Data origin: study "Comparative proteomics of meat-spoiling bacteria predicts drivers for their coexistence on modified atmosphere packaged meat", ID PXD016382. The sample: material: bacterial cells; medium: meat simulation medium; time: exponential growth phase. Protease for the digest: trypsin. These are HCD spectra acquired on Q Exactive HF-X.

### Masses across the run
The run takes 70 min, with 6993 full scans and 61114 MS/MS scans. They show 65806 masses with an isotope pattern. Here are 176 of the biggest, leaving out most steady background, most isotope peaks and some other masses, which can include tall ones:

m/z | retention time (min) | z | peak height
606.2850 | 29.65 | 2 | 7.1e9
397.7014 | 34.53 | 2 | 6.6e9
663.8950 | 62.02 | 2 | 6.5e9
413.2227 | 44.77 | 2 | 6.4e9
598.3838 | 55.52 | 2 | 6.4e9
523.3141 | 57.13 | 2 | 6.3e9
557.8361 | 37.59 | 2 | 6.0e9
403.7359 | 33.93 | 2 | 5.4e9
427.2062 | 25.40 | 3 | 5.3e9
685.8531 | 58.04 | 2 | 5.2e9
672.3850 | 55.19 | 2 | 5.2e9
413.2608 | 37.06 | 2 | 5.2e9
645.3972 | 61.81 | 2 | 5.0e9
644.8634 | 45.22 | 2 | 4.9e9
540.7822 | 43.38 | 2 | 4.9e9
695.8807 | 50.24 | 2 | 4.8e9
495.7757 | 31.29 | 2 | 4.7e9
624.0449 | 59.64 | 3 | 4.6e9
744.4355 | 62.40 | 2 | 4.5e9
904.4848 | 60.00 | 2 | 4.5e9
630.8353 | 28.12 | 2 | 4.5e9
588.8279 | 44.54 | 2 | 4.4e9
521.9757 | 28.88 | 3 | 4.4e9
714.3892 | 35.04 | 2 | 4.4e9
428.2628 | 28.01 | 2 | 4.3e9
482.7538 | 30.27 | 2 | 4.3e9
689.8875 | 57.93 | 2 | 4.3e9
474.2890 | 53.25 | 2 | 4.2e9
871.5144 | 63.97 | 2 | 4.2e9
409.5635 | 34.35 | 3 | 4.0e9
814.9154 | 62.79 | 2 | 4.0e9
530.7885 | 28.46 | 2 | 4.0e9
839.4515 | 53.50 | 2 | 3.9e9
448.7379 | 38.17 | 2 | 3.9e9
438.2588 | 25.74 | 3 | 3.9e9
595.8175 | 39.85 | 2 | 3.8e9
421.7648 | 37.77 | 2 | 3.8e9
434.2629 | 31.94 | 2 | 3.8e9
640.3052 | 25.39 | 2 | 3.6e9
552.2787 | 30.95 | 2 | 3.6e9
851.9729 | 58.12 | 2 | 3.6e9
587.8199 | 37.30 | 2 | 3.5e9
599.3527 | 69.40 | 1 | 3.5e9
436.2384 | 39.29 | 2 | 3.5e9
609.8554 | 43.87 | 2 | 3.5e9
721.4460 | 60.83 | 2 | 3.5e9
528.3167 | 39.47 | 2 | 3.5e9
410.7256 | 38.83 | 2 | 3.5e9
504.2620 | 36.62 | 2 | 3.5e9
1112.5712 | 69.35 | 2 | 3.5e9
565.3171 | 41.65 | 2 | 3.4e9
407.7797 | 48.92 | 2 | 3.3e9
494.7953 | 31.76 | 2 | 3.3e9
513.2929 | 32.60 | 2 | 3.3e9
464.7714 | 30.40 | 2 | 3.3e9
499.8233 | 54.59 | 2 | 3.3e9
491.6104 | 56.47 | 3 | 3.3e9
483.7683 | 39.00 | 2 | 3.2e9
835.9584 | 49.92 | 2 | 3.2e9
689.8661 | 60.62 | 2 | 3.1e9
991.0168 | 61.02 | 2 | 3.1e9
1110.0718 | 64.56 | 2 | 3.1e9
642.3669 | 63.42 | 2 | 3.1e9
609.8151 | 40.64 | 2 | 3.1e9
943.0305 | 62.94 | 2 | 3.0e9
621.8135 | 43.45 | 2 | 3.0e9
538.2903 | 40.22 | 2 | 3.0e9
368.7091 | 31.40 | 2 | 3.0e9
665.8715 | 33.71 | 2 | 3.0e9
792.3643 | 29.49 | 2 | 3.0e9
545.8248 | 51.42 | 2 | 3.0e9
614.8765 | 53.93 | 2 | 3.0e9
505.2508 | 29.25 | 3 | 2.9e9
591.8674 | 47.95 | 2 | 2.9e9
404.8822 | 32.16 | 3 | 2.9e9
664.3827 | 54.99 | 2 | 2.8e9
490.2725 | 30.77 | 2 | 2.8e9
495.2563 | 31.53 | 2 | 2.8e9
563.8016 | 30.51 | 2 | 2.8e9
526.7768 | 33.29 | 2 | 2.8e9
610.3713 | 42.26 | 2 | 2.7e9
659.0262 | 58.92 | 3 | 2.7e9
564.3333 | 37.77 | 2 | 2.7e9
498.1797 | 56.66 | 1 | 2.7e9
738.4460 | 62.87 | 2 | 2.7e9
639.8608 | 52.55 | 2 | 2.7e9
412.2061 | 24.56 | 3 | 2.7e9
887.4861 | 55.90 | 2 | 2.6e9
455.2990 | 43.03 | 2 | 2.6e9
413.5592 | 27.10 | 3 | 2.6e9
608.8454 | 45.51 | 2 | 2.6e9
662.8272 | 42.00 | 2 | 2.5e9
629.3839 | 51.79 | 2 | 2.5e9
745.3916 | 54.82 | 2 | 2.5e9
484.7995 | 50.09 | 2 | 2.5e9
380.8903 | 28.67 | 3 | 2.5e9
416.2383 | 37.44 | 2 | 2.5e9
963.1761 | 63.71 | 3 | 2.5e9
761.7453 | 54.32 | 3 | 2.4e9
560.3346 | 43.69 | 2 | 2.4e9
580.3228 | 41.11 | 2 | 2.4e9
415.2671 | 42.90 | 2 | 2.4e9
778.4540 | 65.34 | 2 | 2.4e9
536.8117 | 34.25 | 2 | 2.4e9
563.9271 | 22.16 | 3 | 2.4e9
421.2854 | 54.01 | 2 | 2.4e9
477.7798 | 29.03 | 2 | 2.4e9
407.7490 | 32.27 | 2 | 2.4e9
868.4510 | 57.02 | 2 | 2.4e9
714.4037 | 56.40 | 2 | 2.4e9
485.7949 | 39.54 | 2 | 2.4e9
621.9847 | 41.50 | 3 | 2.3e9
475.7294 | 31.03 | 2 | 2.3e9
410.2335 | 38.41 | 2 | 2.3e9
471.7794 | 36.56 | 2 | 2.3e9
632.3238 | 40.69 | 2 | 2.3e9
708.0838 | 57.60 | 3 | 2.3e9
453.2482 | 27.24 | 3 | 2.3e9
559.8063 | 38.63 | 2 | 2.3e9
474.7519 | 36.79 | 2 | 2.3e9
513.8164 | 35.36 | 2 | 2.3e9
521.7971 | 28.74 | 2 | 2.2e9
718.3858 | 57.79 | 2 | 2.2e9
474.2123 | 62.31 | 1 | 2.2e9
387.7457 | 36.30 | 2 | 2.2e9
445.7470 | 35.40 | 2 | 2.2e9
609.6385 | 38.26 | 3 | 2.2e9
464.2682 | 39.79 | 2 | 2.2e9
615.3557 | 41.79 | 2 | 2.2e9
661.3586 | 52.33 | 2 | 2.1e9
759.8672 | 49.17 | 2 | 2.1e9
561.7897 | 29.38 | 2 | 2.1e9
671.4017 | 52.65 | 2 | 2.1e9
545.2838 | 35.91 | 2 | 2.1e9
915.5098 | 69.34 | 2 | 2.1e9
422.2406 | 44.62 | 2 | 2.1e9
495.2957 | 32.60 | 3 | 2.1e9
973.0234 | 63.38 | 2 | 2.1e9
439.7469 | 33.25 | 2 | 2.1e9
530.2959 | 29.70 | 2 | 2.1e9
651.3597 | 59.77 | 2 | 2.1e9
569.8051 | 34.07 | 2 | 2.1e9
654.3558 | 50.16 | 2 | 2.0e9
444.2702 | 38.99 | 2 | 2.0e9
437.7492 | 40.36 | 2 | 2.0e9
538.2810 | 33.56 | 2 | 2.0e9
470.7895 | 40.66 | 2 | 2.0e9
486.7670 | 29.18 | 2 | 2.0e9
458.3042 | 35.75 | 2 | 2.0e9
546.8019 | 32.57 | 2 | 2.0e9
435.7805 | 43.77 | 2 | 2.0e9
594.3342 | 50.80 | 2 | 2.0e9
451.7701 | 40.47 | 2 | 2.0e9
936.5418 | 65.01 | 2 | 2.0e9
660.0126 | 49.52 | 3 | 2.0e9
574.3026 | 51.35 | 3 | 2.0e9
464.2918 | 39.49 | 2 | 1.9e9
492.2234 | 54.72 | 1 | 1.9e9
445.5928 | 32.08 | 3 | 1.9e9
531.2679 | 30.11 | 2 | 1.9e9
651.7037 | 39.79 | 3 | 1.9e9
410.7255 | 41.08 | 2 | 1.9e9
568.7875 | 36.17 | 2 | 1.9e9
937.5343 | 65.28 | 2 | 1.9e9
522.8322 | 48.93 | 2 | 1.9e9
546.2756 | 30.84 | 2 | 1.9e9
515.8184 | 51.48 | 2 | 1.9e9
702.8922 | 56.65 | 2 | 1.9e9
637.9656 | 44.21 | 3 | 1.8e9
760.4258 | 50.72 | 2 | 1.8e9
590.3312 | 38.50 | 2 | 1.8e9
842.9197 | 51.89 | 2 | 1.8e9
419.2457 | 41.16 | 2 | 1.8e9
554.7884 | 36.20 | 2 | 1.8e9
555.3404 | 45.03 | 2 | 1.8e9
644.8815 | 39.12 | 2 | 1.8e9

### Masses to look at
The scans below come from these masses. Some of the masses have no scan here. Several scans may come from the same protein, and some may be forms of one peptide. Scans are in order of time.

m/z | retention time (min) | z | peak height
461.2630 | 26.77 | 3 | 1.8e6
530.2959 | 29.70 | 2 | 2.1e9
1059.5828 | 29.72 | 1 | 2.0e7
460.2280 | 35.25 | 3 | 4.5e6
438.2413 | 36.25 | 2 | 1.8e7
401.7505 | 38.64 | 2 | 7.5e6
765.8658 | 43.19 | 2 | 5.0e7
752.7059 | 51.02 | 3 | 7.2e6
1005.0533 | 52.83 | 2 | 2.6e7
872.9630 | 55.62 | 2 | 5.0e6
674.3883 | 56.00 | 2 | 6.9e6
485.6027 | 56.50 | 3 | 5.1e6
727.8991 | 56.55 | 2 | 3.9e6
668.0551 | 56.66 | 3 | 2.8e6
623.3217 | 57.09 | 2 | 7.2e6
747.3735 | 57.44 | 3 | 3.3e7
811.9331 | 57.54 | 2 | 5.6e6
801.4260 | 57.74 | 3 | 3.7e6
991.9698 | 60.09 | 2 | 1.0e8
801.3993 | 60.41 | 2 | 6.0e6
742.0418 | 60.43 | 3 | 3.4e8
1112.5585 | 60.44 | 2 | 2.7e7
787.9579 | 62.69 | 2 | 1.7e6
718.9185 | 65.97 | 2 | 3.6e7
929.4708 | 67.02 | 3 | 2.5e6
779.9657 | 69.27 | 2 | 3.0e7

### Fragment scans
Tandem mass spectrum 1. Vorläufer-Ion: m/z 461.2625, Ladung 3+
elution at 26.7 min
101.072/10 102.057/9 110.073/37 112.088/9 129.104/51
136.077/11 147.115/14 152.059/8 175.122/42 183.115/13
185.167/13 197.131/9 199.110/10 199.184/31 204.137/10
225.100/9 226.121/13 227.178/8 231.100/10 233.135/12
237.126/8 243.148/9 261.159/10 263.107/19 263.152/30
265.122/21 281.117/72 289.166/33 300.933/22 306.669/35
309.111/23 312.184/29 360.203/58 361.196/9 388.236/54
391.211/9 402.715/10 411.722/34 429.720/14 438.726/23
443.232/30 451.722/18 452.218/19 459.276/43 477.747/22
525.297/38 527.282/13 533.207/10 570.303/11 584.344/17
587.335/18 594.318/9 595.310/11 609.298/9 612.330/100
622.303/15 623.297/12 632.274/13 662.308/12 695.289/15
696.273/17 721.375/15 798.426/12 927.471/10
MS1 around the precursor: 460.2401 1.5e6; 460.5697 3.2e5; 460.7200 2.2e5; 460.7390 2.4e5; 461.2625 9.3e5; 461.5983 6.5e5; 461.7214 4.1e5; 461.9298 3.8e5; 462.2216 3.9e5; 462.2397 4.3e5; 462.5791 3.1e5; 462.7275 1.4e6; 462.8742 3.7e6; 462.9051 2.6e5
Peptide matches:
* LNKVEPNQVNAR [0.99]
Peak labels: 101.072: imm. Q; 102.057: imm. E; 112.088: imm. R-NH3; 175.122: y(1); 360.203: y(3); 391.211: y(7)-NH3(2+); 459.276: y(4); 570.303: y(5)-NH3; 584.344: b(5); 587.335: y(5); 798.426: y(7); 927.471: y(8)

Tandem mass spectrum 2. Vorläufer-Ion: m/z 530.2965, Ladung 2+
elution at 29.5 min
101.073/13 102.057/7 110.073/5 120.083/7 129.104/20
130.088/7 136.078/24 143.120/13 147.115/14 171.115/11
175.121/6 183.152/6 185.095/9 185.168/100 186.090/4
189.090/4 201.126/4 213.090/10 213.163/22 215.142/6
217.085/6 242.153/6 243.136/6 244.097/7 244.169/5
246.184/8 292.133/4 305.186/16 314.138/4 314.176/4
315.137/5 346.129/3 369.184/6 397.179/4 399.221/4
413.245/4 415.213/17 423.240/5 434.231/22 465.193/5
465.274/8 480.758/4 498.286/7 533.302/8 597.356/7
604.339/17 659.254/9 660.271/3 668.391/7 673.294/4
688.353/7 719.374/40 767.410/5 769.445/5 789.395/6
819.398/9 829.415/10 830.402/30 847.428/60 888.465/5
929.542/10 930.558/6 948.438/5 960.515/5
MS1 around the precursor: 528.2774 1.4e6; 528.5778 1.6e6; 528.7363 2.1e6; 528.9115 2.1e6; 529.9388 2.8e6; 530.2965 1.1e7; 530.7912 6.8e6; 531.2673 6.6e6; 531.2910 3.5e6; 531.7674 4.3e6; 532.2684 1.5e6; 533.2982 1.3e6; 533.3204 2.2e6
Peptide matches:
* VIQDAVEGTK [0.99]
Peak labels: 101.073: imm. Q; 102.057: imm. E; 129.104: y(1)-H2O; 130.088: y(1)-NH3; 143.120: internal AV-CO; 147.115: y(1); 171.115: internal AV; 185.168: a(2); 213.163: b(2); 242.153: internal IQ; 244.097: internal QD; 305.186: y(3); 315.137: internal QDA; 415.213: y(8)-H2O(2+); 434.231: y(4); 480.758: y(9)(2+); 533.302: y(5); 604.339: y(6); 719.374: y(7); 829.415: y(8)-H2O; 830.402: y(8)-NH3; 847.428: y(8); 960.515: y(9)
Probably co-isolated: AGYTAVVSHR, 2+, precursor 530.79. Ions: 175.121: y(1); 292.133: b(3); 498.286: y(4); 597.356: y(5); 668.391: y(6); 769.445: y(7)

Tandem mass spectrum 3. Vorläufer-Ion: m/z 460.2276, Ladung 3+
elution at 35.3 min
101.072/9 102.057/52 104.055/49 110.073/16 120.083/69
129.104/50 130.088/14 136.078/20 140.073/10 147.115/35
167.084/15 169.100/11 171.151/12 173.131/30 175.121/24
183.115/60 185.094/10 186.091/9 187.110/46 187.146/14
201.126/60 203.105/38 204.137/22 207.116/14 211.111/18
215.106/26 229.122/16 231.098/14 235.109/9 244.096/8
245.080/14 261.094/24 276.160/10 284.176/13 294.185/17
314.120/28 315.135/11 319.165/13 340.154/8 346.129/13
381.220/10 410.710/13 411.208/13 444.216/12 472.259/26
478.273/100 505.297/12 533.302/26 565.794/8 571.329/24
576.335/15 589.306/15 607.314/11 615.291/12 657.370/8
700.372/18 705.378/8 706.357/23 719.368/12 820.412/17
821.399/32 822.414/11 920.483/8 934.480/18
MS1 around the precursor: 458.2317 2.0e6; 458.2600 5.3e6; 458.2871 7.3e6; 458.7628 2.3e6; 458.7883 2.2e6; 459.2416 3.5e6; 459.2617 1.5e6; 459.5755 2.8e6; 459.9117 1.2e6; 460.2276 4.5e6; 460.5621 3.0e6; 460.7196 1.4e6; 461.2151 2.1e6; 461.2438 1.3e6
Peptide matches:
* TEDVSFEVSTHK [0.99]
Peak labels: 102.057: imm. E; 110.073: imm. H; 120.083: imm. F; 129.104: y(1)-H2O; 130.088: y(1)-NH3; 147.115: y(1); 203.105: a(2); 231.098: b(2); 284.176: y(2); 346.129: b(3); 472.259: y(4); 571.329: y(5); 700.372: y(6); 934.480: y(8)
Probably co-isolated: EVEVVDEAAMKR, 3+, precursor 459.24. Ions: 175.121: y(1); 229.122: b(2); 505.297: y(4); 576.335: y(5); 705.378: y(6); 820.412: y(7)

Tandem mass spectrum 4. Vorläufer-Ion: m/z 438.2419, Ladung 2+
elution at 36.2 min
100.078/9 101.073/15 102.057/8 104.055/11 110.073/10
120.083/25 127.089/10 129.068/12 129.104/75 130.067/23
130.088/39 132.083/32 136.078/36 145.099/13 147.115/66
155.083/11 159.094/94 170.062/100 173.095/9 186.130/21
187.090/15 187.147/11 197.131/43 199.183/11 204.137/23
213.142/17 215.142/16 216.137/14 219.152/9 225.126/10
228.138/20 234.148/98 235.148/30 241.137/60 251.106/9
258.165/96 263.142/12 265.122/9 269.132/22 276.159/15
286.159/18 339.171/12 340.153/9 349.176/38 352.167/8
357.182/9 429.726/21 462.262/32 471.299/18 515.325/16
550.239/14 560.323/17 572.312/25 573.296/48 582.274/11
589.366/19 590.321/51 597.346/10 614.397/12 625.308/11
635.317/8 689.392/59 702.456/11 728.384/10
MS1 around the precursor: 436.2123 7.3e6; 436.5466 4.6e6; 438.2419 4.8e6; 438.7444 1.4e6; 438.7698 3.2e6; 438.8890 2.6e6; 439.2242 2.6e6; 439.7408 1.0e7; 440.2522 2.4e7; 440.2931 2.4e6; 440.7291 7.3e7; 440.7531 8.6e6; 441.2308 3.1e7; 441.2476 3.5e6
Peptide matches:
* WVQIDSK [0.99]
Peak labels: 101.073: imm. Q; 129.104: y(1)-H2O; 130.088: y(1)-NH3; 147.115: y(1); 159.094: imm. W; 216.137: y(2)-H2O; 228.138: internal VQ; 234.148: y(2); 258.165: a(2); 286.159: b(2); 349.176: y(3); 357.182: internal QID; 429.726: precursor-NH3(2+); 462.262: y(4); 572.312: y(5)-H2O; 573.296: y(5)-NH3; 590.321: y(5); 625.308: b(5)-NH3; 689.392: y(6)

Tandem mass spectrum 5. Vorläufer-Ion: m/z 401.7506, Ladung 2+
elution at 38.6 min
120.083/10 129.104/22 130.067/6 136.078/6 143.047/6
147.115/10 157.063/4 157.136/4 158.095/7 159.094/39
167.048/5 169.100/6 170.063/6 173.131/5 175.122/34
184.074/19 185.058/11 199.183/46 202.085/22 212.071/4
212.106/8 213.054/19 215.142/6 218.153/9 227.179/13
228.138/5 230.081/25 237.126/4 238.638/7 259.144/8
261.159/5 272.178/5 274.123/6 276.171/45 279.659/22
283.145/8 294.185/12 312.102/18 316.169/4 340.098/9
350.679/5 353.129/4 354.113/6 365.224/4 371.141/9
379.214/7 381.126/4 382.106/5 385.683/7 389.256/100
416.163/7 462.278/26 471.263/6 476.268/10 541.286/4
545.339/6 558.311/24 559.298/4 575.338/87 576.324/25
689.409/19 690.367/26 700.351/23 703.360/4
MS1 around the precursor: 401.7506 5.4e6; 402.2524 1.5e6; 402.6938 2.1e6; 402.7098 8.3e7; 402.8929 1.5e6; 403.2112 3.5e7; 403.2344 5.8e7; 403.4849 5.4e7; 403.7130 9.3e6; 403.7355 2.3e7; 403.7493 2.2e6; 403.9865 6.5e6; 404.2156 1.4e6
Peptide matches:
* ILNPAFK [0.95]
Peak labels: 120.083: imm. F; 129.104: y(1)-H2O; 147.115: y(1); 199.183: a(2); 227.179: b(2); 294.185: y(2); 365.224: y(3); 462.278: y(4); 559.298: y(5)-NH3; 576.324: y(5); 689.409: y(6)

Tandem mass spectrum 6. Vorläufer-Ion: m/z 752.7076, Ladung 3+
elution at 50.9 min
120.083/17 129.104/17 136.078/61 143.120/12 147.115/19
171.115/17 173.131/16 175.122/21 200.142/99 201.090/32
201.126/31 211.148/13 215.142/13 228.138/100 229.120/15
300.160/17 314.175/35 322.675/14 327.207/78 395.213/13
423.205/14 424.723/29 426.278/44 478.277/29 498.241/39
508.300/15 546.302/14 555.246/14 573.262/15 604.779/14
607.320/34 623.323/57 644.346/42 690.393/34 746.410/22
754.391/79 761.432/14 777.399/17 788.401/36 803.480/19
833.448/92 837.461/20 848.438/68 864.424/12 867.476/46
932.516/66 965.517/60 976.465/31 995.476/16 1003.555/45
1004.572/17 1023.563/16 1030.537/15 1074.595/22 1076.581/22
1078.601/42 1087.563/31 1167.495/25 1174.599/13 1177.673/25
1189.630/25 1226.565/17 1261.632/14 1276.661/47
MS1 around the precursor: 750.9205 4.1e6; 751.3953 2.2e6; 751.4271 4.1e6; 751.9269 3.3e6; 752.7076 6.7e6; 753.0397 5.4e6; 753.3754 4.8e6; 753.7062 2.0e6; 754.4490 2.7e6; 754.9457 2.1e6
Peptide matches:
* SIGHIDPGAM[Oxidation]SSGYLFEAM[Oxidation]LK [0.99]
Peak labels: 120.083: imm. F; 129.104: y(1)-H2O; 136.078: imm. Y; 147.115: y(1); 173.131: a(2); 201.126: b(2); 395.213: b(4); 423.205: internal GHID; 424.723: b(9)(2+); 478.277: y(4); 498.241: b(10)(2+); 508.300: b(5); 604.779: b(13)-H2O(2+); 607.320: y(5); 623.323: b(6); 690.393: y(6)-CH4SO; 754.391: y(6); 777.399: b(8); 803.480: y(7)-CH4SO; 848.438: b(9); 867.476: y(7); 995.476: b(10); 1023.563: y(9)-CH4SO; 1030.537: y(8); 1087.563: y(9); 1174.599: y(10); 1226.565: b(13); 1261.632: y(11)

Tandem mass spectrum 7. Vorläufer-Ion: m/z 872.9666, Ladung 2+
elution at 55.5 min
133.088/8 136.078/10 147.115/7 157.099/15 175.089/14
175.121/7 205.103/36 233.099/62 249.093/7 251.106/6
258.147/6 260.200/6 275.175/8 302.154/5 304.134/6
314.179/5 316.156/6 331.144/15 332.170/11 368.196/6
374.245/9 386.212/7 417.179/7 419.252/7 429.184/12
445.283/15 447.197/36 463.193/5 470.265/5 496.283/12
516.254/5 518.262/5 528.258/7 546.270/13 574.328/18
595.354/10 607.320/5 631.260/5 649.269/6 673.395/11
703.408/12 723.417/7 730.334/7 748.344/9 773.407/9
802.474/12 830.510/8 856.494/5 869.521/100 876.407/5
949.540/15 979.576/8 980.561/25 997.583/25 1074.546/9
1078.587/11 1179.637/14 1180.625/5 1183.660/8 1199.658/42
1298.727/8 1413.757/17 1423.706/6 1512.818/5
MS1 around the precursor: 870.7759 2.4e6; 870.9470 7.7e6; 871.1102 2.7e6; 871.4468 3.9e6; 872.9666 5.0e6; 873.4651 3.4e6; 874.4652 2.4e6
Peptide matches:
* TMVDVW[Oxidation]QPVVEAVQK [0.99]
Peak labels: 147.115: y(1); 205.103: a(2); 233.099: b(2); 258.147: y(2)-NH3; 275.175: y(2); 302.154: internal VW[Oxidation]; 331.144: internal W[Oxidation]Q; 332.170: b(3); 374.245: y(3); 429.184: b(4)-H2O; 445.283: y(4); 447.197: b(4); 496.283: internal PVVEA; 516.254: internal VDVW[Oxidation]; 528.258: b(5)-H2O; 546.270: b(5); 574.328: y(5); 595.354: internal PVVEAV; 673.395: y(6); 730.334: b(6)-H2O; 748.344: b(6); 869.521: y(8); 876.407: b(7); 979.576: y(9)-H2O; 980.561: y(9)-NH3; 997.583: y(9); 1199.658: y(10); 1298.727: y(11); 1413.757: y(12); 1512.818: y(13)

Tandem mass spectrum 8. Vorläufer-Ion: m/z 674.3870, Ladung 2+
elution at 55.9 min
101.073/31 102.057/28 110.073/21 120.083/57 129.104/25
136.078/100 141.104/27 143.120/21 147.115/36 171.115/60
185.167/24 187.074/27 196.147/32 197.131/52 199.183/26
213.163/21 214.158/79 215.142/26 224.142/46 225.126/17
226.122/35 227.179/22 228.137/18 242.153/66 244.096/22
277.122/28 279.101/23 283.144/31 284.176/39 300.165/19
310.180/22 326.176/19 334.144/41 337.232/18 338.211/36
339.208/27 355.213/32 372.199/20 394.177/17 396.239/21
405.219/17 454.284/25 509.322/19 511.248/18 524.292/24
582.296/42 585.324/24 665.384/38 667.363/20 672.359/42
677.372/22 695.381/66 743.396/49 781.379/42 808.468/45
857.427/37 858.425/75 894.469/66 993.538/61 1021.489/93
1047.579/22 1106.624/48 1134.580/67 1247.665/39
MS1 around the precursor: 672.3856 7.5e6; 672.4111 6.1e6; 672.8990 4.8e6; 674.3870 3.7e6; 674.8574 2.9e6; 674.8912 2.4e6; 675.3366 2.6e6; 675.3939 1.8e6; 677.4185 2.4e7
Peptide matches:
* QLIVLNLDEYK [0.99]
Peak labels: 101.073: a(1); 102.057: imm. E; 129.104: y(1)-H2O; 136.078: imm. Y; 147.115: y(1); 214.158: a(2); 224.142: b(2)-H2O; 225.126: b(2)-NH3; 242.153: b(2); 310.180: y(2); 337.232: b(3)-H2O; 338.211: b(3)-NH3; 665.384: precursor-H2O(2+); 781.379: y(6); 894.469: y(7); 993.538: y(8); 1106.624: y(9)

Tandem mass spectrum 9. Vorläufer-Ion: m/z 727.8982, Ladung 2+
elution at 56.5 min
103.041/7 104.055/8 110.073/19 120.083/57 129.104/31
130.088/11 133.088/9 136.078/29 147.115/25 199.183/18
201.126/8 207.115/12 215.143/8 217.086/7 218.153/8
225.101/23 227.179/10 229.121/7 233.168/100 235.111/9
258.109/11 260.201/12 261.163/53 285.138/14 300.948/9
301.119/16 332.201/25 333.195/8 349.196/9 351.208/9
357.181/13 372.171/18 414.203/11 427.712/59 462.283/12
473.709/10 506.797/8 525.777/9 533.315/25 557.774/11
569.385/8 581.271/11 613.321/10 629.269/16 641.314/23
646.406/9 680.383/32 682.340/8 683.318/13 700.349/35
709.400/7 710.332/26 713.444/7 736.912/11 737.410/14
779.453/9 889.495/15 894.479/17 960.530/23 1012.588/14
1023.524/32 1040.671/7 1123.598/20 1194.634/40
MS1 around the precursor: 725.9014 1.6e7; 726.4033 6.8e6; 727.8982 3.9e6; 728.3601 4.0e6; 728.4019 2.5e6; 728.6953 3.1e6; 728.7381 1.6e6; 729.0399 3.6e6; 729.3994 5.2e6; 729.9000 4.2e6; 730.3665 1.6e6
Peptide matches:
* FIAYANELALMAK [0.99]
Peak labels: 104.055: imm. M; 120.083: imm. F; 129.104: y(1)-H2O; 130.088: y(1)-NH3; 136.078: imm. Y; 147.115: y(1); 201.126: y(2)-NH3; 207.115: internal AY-CO; 218.153: y(2); 233.168: a(2); 235.111: internal AY; 261.163: b(2); 332.201: b(3); 349.196: y(3); 357.181: internal NEL; 462.283: y(4); 533.315: y(5); 646.406: y(6); 889.495: y(8); 960.530: y(9); 1123.598: y(10); 1194.634: y(11)

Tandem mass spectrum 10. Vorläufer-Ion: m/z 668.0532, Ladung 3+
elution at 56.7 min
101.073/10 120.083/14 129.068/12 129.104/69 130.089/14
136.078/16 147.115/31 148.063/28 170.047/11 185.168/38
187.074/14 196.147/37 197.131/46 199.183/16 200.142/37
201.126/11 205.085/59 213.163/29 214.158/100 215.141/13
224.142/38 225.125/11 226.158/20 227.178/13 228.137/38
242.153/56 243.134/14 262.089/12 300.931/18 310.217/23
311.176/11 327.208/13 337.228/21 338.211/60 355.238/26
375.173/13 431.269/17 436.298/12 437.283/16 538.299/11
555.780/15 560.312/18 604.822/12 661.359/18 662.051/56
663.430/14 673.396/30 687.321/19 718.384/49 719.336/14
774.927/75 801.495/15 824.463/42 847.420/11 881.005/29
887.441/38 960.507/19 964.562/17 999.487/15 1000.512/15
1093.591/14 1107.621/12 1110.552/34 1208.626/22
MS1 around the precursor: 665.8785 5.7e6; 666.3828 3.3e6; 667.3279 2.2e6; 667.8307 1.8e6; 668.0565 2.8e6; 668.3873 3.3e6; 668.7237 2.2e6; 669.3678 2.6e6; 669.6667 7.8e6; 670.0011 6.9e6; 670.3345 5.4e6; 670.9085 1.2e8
Against scan 8, this peptide measures about 654.38 Da heavier. The peaks in common include that scan's b(2) and y(1). Moved by the same mass: that scan's y(2) to 964.562 (y(8) here).
Peptide matches:
* QLIVLNLDEYKLENGLK [0.99]
Peak labels: 101.073: a(1); 129.104: y(1)-H2O; 130.089: y(1)-NH3; 136.078: imm. Y; 147.115: y(1); 185.168: internal IV-CO; 199.183: internal LI-CO; 200.142: internal LN-CO; 213.163: internal IV; 214.158: a(2); 224.142: b(2)-H2O; 225.125: b(2)-NH3; 227.178: internal LI; 228.137: internal LN; 242.153: b(2); 327.208: internal VLN; 337.228: b(3)-H2O; 338.211: b(3)-NH3; 355.238: b(3); 431.269: y(4); 436.298: b(4)-H2O; 437.283: b(4)-NH3; 538.299: y(9)-H2O(2+); 560.312: y(5); 604.822: y(10)(2+); 661.359: y(11)(2+); 662.051: precursor-H2O(3+); 663.430: b(6)-H2O; 673.396: y(6); 718.384: y(12)(2+); 774.927: y(13)(2+); 801.495: y(7); 824.463: y(14)(2+); 881.005: y(15)(2+); 964.562: y(8); 1208.626: y(10)

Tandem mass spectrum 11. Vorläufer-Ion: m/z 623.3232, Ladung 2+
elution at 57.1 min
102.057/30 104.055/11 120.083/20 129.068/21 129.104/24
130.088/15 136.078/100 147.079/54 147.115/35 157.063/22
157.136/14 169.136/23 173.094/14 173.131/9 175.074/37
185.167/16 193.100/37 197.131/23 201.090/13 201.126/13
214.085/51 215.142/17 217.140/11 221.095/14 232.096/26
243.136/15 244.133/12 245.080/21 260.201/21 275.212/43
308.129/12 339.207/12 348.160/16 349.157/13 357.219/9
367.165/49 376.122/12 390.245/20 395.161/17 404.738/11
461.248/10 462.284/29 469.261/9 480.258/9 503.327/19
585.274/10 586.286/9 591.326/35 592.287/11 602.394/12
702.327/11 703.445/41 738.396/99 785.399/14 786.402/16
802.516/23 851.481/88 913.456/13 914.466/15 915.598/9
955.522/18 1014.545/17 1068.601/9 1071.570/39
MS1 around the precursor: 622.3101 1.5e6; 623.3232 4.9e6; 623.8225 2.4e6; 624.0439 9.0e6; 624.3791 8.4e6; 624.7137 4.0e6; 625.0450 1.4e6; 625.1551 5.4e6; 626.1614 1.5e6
Peptide matches:
* SSGYLFEAMLK [0.99]
Peak labels: 102.057: imm. E; 104.055: imm. M; 120.083: imm. F; 129.104: y(1)-H2O; 130.088: y(1)-NH3; 136.078: imm. Y; 147.079: a(2); 147.115: y(1); 157.063: b(2)-H2O; 173.094: internal EA-CO; 175.074: b(2); 193.100: internal GY-CO; 201.090: internal EA; 214.085: b(3)-H2O; 221.095: internal GY; 232.096: b(3); 260.201: y(2); 308.129: internal SGY; 348.160: internal FEA; 367.165: a(4); 395.161: b(4); 461.248: internal LFEA; 462.284: y(4); 591.326: y(5); 738.396: y(6); 851.481: y(7); 1014.545: y(8); 1071.570: y(9)

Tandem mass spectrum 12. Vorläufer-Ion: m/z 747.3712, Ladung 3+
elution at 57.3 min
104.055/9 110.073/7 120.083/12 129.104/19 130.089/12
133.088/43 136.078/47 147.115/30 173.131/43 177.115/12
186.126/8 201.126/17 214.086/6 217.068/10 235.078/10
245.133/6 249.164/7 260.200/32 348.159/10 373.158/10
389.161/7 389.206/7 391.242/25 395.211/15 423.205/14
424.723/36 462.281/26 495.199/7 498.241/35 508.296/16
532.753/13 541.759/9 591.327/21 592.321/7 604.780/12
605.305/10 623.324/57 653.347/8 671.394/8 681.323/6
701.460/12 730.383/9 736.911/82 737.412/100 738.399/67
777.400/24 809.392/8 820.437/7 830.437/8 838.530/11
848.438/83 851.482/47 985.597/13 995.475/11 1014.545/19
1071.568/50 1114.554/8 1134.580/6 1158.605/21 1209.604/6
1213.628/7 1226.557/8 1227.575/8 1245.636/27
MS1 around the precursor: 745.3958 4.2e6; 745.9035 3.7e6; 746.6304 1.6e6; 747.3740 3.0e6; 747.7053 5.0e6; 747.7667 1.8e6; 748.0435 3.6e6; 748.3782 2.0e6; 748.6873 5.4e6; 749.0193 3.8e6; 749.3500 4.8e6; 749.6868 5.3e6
Relative to scan 6, this peptide measures about 16.01 Da lighter. The peaks in common include scan 6's b(6), b(8), b(9), b(9)(2+), b(10), b(10)(2+), b(13) and y(1). Moved by the same mass: scan 6's y(6) to 738.399, y(7) to 851.482, y(8) to 1014.545, y(9) to 1071.568, y(10) to 1158.605.
Peptide matches:
* SIGHIDPGAM[Oxidation]SSGYLFEAMLK [0.99]
Peak labels: 104.055: imm. M; 110.073: imm. H; 120.083: imm. F; 129.104: y(1)-H2O; 130.089: y(1)-NH3; 136.078: imm. Y; 147.115: y(1); 173.131: a(2); 201.126: b(2); 217.068: internal M[Oxidation]S-H2O; 235.078: internal M[Oxidation]S; 245.133: internal ML; 260.200: y(2); 348.159: internal FEA; 373.158: internal PGAM[Oxidation]; 389.206: b(8)(2+); 391.242: y(3); 395.211: b(4); 423.205: internal GHID; 424.723: b(9)(2+); 462.281: y(4); 498.241: b(10)(2+); 508.296: b(5); 532.753: b(11)-H2O(2+); 541.759: b(11)(2+); 591.327: y(5); 604.780: b(13)-H2O(2+); 623.324: b(6); 738.399: y(6); 777.400: b(8); 809.392: y(15)(2+); 820.437: a(9); 848.438: b(9); 851.482: y(7); 995.475: b(10); 1014.545: y(8); 1071.568: y(9); 1158.605: y(10); 1226.557: b(13); 1245.636: y(11)

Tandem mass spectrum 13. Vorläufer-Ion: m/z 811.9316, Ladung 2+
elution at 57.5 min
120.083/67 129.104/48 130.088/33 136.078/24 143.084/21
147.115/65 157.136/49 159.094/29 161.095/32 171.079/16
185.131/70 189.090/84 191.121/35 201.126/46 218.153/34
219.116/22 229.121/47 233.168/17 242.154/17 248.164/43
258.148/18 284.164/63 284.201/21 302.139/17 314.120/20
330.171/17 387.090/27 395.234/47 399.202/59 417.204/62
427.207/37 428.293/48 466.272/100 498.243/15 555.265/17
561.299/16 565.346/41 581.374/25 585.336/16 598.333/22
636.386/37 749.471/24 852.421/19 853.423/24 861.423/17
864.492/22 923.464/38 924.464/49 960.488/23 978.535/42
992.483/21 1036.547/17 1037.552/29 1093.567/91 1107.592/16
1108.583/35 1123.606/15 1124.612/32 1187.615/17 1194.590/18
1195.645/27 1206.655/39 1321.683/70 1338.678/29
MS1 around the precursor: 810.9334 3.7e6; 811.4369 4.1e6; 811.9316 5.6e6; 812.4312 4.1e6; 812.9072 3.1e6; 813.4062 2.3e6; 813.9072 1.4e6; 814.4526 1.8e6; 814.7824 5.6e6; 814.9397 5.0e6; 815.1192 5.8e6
Peptide matches:
* STIDLDNDLAVAFTK [0.99]
Peak labels: 120.083: imm. F; 129.104: y(1)-H2O; 130.088: y(1)-NH3; 147.115: y(1); 161.095: a(2); 171.079: b(2)-H2O; 189.090: b(2); 242.154: internal AVA; 248.164: y(2); 284.164: b(3)-H2O; 330.171: internal TID; 395.234: y(3); 417.204: b(4); 466.272: y(4); 565.346: y(5); 636.386: y(6); 749.471: y(7); 864.492: y(8); 978.535: y(9); 1093.567: y(10); 1206.655: y(11); 1321.683: y(12)
Probably co-isolated: AIVTEAIATVEASSMK, 2+, precursor 810.94. Ions: 185.131: b(2); 284.201: b(3); 585.336: b(6); 852.421: y(8); 923.464: y(9); 1036.547: y(10); 1107.592: y(11)

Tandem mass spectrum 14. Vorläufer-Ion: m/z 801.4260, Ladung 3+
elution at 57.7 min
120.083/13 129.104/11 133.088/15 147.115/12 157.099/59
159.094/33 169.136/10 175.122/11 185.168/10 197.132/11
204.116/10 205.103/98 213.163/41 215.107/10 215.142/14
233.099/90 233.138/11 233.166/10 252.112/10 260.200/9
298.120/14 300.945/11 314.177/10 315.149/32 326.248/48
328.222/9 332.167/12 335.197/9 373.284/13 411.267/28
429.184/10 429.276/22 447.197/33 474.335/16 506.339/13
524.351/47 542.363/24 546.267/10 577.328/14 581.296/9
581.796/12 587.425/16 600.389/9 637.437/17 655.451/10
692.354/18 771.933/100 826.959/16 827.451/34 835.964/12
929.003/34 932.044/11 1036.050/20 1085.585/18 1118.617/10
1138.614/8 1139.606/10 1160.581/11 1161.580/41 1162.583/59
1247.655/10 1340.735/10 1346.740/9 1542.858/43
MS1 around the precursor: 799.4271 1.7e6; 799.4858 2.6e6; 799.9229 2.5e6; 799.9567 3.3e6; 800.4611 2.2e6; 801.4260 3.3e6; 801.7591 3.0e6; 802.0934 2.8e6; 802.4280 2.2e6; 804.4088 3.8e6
Compared with scan 7, the neutral mass is about 657.34 Da heavier. The peaks in common include that scan's b(2), b(3), b(4), b(5) and y(1).
Peptide matches:
* TMVDVWQPVVEAVQKN[Deamidated]ELTSK [0.98]
Peak labels: 129.104: y(1)-H2O; 147.115: y(1); 159.094: y(3)-H2O(2+); 169.136: internal PV-CO; 197.132: internal PV; 205.103: a(2); 215.107: internal VD; 215.142: internal LT; 233.099: b(2); 314.177: internal VDV; 315.149: internal WQ; 332.167: b(3); 335.197: y(3); 429.184: b(4)-H2O; 447.197: b(4); 546.267: b(5); 577.328: y(5); 692.354: y(6); 771.933: y(14)(2+); 826.959: y(15)-H2O(2+); 827.451: y(15)-NH3(2+); 835.964: y(15)(2+); 929.003: y(16)(2+); 1036.050: y(18)(2+); 1085.585: y(19)(2+); 1118.617: y(10); 1247.655: y(11); 1346.740: y(12); 1542.858: y(14)

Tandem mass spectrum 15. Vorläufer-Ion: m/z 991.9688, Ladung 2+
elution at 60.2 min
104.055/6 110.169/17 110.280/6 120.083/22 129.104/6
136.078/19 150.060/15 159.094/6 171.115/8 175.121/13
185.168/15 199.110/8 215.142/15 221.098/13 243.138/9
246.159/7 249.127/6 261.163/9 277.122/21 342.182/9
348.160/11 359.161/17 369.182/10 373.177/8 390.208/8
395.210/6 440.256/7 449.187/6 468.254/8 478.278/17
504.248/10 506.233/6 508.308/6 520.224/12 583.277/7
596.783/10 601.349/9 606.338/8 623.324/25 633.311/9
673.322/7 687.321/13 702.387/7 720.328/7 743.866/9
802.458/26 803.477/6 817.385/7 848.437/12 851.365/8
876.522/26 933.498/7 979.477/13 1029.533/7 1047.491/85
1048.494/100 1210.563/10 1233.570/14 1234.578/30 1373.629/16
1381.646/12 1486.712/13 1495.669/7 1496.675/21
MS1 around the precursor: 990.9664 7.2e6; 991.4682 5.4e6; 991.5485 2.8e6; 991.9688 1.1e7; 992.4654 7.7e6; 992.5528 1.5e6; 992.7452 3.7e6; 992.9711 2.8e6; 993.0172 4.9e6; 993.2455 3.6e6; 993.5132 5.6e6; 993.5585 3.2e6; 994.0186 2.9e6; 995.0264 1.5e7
Relative to scan 12, this peptide measures about 257.17 Da lighter. Shared peaks include scan 12's b(4), b(6) and b(9).
Peptide matches:
* SIGHIDPGAMSSGYLFEAM [0.99]
Peak labels: 104.055: imm. M; 120.083: imm. F; 136.078: imm. Y; 150.060: y(1); 221.098: y(2); 348.160: internal FEA; 390.208: internal LFE; 395.210: b(4); 596.783: b(13)-H2O(2+); 623.324: b(6); 687.321: b(14)(2+); 743.866: b(15)(2+); 817.385: b(16)(2+); 848.437: b(9); 979.477: b(10); 1048.494: b(11)-H2O; 1210.563: b(13); 1373.629: b(14); 1486.712: b(15)

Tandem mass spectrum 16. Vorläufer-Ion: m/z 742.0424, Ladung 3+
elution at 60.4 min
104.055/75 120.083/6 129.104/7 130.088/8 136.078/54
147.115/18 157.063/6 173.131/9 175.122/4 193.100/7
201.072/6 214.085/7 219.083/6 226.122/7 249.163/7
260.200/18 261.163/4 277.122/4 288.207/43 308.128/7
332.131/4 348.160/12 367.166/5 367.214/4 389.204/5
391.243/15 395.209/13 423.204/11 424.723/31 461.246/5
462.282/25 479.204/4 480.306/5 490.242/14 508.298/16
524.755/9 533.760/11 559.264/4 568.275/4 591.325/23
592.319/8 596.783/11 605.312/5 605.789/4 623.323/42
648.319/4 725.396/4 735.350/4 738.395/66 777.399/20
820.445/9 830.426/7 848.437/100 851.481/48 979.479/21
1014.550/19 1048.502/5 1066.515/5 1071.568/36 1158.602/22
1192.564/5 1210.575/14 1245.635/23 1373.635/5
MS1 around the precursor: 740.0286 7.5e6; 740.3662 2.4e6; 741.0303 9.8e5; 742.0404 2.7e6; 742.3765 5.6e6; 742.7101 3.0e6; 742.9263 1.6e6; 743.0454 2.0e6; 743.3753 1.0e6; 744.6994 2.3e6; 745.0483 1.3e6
Compared with scan 12, the neutral mass is about 15.99 Da lighter. Recurring here: scan 12's y(4), y(5), y(6), y(7), y(8), y(9), y(10) and y(11). Moved by the same mass, divided by the ion's charge: that scan's b(10) to 979.479, b(10)(2+) to 490.242, b(11)(2+) to 533.760, b(13) to 1210.575.
Peptide matches:
* SIGHIDPGAMSSGYLFEAMLK [0.99]
Peak labels: 104.055: imm. M; 120.083: imm. F; 129.104: y(1)-H2O; 130.088: y(1)-NH3; 136.078: imm. Y; 147.115: y(1); 173.131: a(2); 201.072: internal MS-H2O; 219.083: internal MS; 226.122: internal PGA; 260.200: y(2); 261.163: internal LF; 277.122: internal FE; 308.128: internal SGY; 332.131: internal EAM; 348.160: internal FEA; 367.214: a(4); 389.204: b(8)(2+); 391.243: y(3); 395.209: b(4); 423.204: internal GHID; 424.723: b(9)(2+); 461.246: internal LFEA; 462.282: y(4); 479.204: internal FEAM; 490.242: b(10)(2+); 508.298: b(5); 524.755: b(11)-H2O(2+); 533.760: b(11)(2+); 568.275: b(12)-H2O(2+); 591.325: y(5); 596.783: b(13)-H2O(2+); 605.312: b(6)-H2O; 605.789: b(13)(2+); 623.323: b(6); 738.395: y(6); 777.399: b(8); 820.445: a(9); 830.426: b(9)-H2O; 848.437: b(9); 851.481: y(7); 979.479: b(10); 1014.550: y(8); 1048.502: b(11)-H2O; 1066.515: b(11); 1071.568: y(9); 1158.602: y(10); 1192.564: b(13)-H2O; 1210.575: b(13); 1245.635: y(11); 1373.635: b(14)

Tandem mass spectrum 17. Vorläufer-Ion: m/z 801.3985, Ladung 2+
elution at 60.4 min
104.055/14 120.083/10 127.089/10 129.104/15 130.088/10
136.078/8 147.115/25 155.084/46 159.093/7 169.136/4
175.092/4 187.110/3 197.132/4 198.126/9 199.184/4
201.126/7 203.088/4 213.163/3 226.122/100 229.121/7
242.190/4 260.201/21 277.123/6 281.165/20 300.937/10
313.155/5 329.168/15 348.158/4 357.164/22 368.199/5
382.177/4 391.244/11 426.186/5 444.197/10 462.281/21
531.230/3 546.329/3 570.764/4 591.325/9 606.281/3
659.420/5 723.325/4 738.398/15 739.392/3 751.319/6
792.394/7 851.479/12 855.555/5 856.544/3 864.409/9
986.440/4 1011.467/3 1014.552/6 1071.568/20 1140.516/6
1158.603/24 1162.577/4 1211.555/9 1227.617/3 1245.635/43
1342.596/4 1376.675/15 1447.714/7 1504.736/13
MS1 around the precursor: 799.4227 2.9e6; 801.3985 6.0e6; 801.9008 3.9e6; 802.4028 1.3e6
Relative to scan 11, this peptide measures about 356.15 Da heavier. Recurring here: that scan's y(1), y(2), y(4), y(5), y(6), y(7), y(8) and y(9). Shifted by that mass: that scan's b(2) to 531.230 (b(6) here), b(4) to 751.319 (b(8) here).
Peptide matches:
* PGAMSSGYLFEAMLK [0.99]
Peak labels: 104.055: imm. M; 120.083: imm. F; 127.089: a(2); 129.104: y(1)-H2O; 130.088: y(1)-NH3; 136.078: imm. Y; 147.115: y(1); 155.084: b(2); 175.092: internal AM-CO; 198.126: a(3); 203.088: internal AM; 226.122: b(3); 242.190: y(2)-H2O; 260.201: y(2); 277.123: internal FE; 329.168: a(4); 348.158: internal FEA; 357.164: b(4); 391.244: y(3); 426.186: b(5)-H2O; 444.197: b(5); 462.281: y(4); 531.230: b(6); 591.325: y(5); 723.325: a(8); 738.398: y(6); 751.319: b(8); 792.394: precursor-H2O(2+); 851.479: y(7); 864.409: b(9); 1011.467: b(10); 1014.552: y(8); 1071.568: y(9); 1140.516: b(11); 1158.603: y(10); 1211.555: b(12); 1227.617: y(11)-H2O; 1245.635: y(11); 1342.596: b(13); 1376.675: y(12); 1447.714: y(13); 1504.736: y(14)

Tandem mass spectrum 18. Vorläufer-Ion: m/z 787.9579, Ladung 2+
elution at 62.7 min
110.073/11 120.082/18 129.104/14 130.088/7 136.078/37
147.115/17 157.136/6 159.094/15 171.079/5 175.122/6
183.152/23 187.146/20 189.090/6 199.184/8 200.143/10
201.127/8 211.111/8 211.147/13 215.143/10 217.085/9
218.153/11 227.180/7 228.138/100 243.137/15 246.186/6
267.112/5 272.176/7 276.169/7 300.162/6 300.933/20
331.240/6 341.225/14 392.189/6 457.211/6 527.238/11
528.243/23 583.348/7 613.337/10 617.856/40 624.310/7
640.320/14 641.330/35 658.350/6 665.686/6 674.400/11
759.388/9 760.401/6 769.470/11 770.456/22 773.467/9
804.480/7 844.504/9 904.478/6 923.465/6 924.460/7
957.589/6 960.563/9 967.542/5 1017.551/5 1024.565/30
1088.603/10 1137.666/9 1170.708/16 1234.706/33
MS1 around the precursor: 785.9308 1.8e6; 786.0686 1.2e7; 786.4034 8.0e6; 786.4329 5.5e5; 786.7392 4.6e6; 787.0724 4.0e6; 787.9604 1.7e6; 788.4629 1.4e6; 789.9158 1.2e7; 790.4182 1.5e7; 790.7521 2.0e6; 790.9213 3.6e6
Peptide matches:
* LNLPIGYVM[Oxidation]NLIAK [0.90]
Peak labels: 129.104: y(1)-H2O; 130.088: y(1)-NH3; 136.078: imm. Y; 147.115: y(1); 183.152: internal LP-CO; 199.184: internal LI-CO; 200.143: a(2); 201.127: y(2)-NH3; 211.111: b(2)-NH3; 211.147: internal LP; 218.153: y(2); 227.180: internal LI; 228.138: b(2); 331.240: y(3); 341.225: b(3); 617.856: y(11)(2+); 674.400: y(12)(2+); 804.480: y(7); 960.563: y(9)-CH4SO; 967.542: y(8); 1017.551: b(9); 1024.565: y(9); 1170.708: y(11)-CH4SO; 1234.706: y(11)

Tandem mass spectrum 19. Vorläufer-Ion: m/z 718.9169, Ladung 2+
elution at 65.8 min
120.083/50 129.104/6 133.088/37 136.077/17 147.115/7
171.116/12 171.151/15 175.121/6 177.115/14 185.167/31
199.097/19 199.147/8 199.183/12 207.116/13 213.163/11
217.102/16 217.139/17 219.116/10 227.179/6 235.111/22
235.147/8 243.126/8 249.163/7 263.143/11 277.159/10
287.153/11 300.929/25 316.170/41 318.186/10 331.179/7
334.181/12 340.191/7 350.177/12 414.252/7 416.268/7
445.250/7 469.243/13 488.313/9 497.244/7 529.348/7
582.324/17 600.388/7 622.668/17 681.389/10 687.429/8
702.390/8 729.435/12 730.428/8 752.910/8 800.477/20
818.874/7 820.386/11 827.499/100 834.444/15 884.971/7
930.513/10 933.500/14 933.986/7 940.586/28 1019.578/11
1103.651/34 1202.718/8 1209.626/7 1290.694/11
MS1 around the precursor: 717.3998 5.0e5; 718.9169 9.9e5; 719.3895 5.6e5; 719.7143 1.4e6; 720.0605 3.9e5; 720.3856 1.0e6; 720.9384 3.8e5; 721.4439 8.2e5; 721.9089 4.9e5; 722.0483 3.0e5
Peptide matches:
* FSVYLPLEELVK [0.99]
Peak labels: 120.083: imm. F; 129.104: y(1)-H2O; 136.077: imm. Y; 147.115: y(1); 207.116: a(2); 217.102: b(2)-H2O; 235.111: b(2); 316.170: b(3)-H2O; 334.181: b(3); 340.191: internal PLE; 350.177: internal SVY; 414.252: y(7)(2+); 488.313: y(4); 497.244: b(4); 582.324: internal PLEEL; 681.389: internal PLEELV; 827.499: y(7); 940.586: y(8); 1103.651: y(9); 1202.718: y(10)

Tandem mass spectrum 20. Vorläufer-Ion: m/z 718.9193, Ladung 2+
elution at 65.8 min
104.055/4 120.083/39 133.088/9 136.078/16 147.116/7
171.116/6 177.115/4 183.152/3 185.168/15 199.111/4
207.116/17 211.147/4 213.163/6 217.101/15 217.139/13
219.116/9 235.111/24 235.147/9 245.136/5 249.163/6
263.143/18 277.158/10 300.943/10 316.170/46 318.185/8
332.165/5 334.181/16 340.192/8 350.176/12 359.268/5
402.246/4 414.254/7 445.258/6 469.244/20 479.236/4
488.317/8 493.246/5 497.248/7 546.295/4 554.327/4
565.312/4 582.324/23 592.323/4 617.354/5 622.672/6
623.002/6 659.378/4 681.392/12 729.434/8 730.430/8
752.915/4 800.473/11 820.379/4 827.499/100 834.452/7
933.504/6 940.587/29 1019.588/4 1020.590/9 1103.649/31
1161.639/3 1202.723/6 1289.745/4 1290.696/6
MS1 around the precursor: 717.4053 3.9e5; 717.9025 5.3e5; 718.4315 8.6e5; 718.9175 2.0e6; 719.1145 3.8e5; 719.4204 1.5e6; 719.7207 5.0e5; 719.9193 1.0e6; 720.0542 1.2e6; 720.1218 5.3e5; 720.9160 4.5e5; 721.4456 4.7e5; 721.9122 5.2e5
The same precursor as scan 19 and at about the same time. Recurring here: that scan's b(4), y(1), y(4), y(7), y(7)(2+), y(8), y(9) and y(10).
Peptide matches:
* FSVYLPLEELVK [0.99]
Peak labels: 120.083: imm. F; 136.078: imm. Y; 147.116: y(1); 183.152: internal LP-CO; 185.168: internal LV-CO; 207.116: a(2); 211.147: internal LP; 213.163: internal LV; 217.101: b(2)-H2O; 235.111: b(2); 235.147: internal VY-CO; 249.163: internal YL-CO; 263.143: internal VY; 277.158: internal YL; 316.170: b(3)-H2O; 332.165: internal SVY-H2O; 334.181: b(3); 340.192: internal PLE; 350.176: internal SVY; 359.268: y(3); 414.254: y(7)(2+); 479.236: b(4)-H2O; 488.317: y(4); 497.248: b(4); 582.324: internal PLEEL; 592.323: b(5)-H2O; 617.354: y(5); 681.392: internal PLEELV; 827.499: y(7); 940.587: y(8); 1103.649: y(9); 1202.723: y(10); 1289.745: y(11)

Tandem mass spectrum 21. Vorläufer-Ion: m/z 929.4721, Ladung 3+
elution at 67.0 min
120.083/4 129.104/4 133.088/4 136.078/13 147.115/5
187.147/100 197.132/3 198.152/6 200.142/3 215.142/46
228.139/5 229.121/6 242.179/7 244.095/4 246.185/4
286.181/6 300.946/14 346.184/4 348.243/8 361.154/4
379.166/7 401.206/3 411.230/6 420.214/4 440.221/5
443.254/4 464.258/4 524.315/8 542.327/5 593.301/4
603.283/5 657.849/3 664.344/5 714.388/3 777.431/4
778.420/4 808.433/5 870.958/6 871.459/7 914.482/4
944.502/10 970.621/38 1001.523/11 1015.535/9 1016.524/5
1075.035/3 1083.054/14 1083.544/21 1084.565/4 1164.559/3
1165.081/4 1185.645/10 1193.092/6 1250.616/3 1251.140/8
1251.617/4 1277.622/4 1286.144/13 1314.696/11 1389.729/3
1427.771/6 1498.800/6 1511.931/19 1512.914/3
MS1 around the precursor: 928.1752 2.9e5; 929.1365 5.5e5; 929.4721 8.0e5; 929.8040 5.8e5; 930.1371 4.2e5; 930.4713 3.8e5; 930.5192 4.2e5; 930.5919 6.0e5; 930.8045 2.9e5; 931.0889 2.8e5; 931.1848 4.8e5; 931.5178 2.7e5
Peptide matches:
* TIADGYYNFNQAIEGITHLEASMVK picked at isotope +1 [0.99]
Peak labels: 120.083: imm. F; 129.104: y(1)-H2O; 136.078: imm. Y; 147.115: y(1); 187.147: a(2); 197.132: b(2)-H2O; 215.142: b(2); 244.095: internal ADG; 246.185: y(2); 286.181: b(3); 401.206: b(4); 440.221: b(5)-H2O; 464.258: y(4); 603.283: b(6)-H2O; 657.849: y(12)(2+); 664.344: y(6); 714.388: y(13)(2+); 777.431: y(7); 870.958: y(16)(2+); 871.459: y(16)(2+) M+1; 914.482: y(8); 944.502: y(17)(2+); 1001.523: y(18)(2+); 1015.535: y(9); 1083.054: y(19)(2+); 1164.559: y(20)(2+); 1185.645: y(11); 1193.092: y(21)(2+); 1250.616: y(22)(2+); 1277.622: y(23)-NH3(2+); 1286.144: y(23)(2+); 1314.696: y(12); 1427.771: y(13); 1498.800: y(14)

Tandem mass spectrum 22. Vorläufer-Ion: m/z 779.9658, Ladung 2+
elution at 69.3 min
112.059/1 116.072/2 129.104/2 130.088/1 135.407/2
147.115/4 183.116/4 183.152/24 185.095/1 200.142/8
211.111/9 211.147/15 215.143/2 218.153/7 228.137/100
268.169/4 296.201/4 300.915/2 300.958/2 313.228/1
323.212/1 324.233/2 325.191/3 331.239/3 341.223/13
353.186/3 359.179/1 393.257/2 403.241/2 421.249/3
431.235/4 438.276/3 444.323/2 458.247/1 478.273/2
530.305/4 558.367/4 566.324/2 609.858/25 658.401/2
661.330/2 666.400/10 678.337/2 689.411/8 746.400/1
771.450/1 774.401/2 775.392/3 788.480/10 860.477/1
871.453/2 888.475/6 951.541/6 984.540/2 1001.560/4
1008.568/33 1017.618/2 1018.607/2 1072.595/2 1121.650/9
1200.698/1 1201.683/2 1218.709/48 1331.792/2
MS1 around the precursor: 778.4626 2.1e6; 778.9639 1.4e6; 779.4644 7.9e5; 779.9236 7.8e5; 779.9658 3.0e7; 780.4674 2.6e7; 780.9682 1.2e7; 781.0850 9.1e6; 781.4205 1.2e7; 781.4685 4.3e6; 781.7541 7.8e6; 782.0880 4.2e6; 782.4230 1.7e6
Compared with scan 18, this peptide measures about 15.98 Da lighter. Recurring here: scan 18's b(2), b(3), y(1), y(2) and y(3). Shifted by that mass: that scan's b(9) to 1001.560, y(7) to 788.480, y(8) to 951.541, y(9) to 1008.568, y(11) to 1218.709.
Peptide matches:
* LNLPIGYVMNLIAK [0.99]
Peak labels: 129.104: y(1)-H2O; 130.088: y(1)-NH3; 147.115: y(1); 183.152: internal LP-CO; 200.142: a(2); 211.111: b(2)-NH3; 211.147: internal LP; 218.153: y(2); 228.137: b(2); 268.169: internal PIG; 313.228: a(3); 323.212: b(3)-H2O; 324.233: internal LPI; 325.191: internal NLP; 331.239: y(3); 341.223: b(3); 359.179: internal MNL; 421.249: b(4)-NH3; 431.235: internal PIGY; 438.276: b(4); 444.323: y(4); 458.247: internal VMNL; 530.305: internal PIGYV; 558.367: y(5); 609.858: y(11)(2+); 666.400: y(12)(2+); 689.411: y(6); 771.450: b(7); 788.480: y(7); 951.541: y(8); 984.540: b(9)-NH3; 1001.560: b(9); 1008.568: y(9); 1121.650: y(10); 1201.683: y(11)-NH3; 1218.709: y(11); 1331.792: y(12)

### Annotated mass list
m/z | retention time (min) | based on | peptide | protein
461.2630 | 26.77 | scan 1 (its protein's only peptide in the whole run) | LNKVEPNQVNAR | DUF916 and DUF3324 domain-containing protein (A0AAW8RDR2) (rests on one peptide)
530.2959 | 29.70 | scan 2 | VIQDAVEGTK | dhaL
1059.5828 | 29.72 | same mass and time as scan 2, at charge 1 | VIQDAVEGTK | dhaL
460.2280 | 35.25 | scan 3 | TEDVSFEVSTHK | DUF2140 domain-containing protein (A0A2R8A0A2)
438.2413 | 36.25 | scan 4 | WVQIDSK | DUF2140 domain-containing protein (A0A2R8A0A2)
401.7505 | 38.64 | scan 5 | ILNPAFK | Glycoside hydrolase family 20 catalytic domain-containing protein (A0A7Z8CZB8)
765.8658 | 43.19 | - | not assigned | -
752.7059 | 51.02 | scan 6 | SIGHIDPGAM[Oxidation]SSGYLFEAM[Oxidation]LK | dhaL
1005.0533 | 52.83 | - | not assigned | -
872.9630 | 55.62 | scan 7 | TMVDVW[Oxidation]QPVVEAVQK | dhaL
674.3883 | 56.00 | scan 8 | QLIVLNLDEYK | DUF2140 domain-containing protein (A0A2R8A0A2)
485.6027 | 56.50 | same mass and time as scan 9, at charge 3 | FIAYANELALMAK | Glycoside hydrolase family 20 catalytic domain-containing protein (A0A7Z8CZB8)
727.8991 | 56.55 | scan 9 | FIAYANELALMAK | Glycoside hydrolase family 20 catalytic domain-containing protein (A0A7Z8CZB8)
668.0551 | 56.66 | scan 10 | QLIVLNLDEYKLENGLK | DUF2140 domain-containing protein (A0A2R8A0A2)
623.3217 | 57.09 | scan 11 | SSGYLFEAMLK | dhaL
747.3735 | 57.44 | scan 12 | SIGHIDPGAM[Oxidation]SSGYLFEAMLK | dhaL
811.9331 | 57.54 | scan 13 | STIDLDNDLAVAFTK | Glycoside hydrolase family 20 catalytic domain-containing protein (A0A7Z8CZB8)
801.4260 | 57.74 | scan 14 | TMVDVWQPVVEAVQKN[Deamidated]ELTSK | dhaL
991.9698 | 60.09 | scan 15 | SIGHIDPGAMSSGYLFEAM | dhaL
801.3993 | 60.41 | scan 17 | PGAMSSGYLFEAMLK | dhaL
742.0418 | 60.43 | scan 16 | SIGHIDPGAMSSGYLFEAMLK | dhaL
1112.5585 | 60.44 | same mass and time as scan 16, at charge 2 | SIGHIDPGAMSSGYLFEAMLK | dhaL
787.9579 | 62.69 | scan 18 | LNLPIGYVM[Oxidation]NLIAK | DUF2140 domain-containing protein (A0A2R8A0A2)
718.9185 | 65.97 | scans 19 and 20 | FSVYLPLEELVK | DUF2140 domain-containing protein (A0A2R8A0A2)
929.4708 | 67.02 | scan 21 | TIADGYYNFNQAIEGITHLEASMVK picked at isotope +1 | Glycoside hydrolase family 20 catalytic domain-containing protein (A0A7Z8CZB8)
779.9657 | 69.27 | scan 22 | LNLPIGYVMNLIAK | DUF2140 domain-containing protein (A0A2R8A0A2)

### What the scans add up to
- Scans 2, 6, 7, 11, 12, 14, 15, 16 and 17: 7 peptides of phosphoenolpyruvate--glycerone phosphotransferase (dhaL, A0A2R8A430). These scans cover residues 122-152 and 168-188 of its 193 residues.
- Scans 3, 4, 8, 10, 18, 19, 20 and 22: 6 peptides of DUF2140 domain-containing protein (CKN69_10275, A0A2R8A0A2). These scans cover residues 56-67, 138-151, 158-164, 166-182 and 197-208 of its 209 residues.
- Scans 5, 9, 13 and 21: 4 peptides of Glycoside hydrolase family 20 catalytic domain-containing protein (CKN69_10735, A0A7Z8CZB8). These scans cover residues 146-152, 156-170, 216-228 and 298-322 of its 365 residues.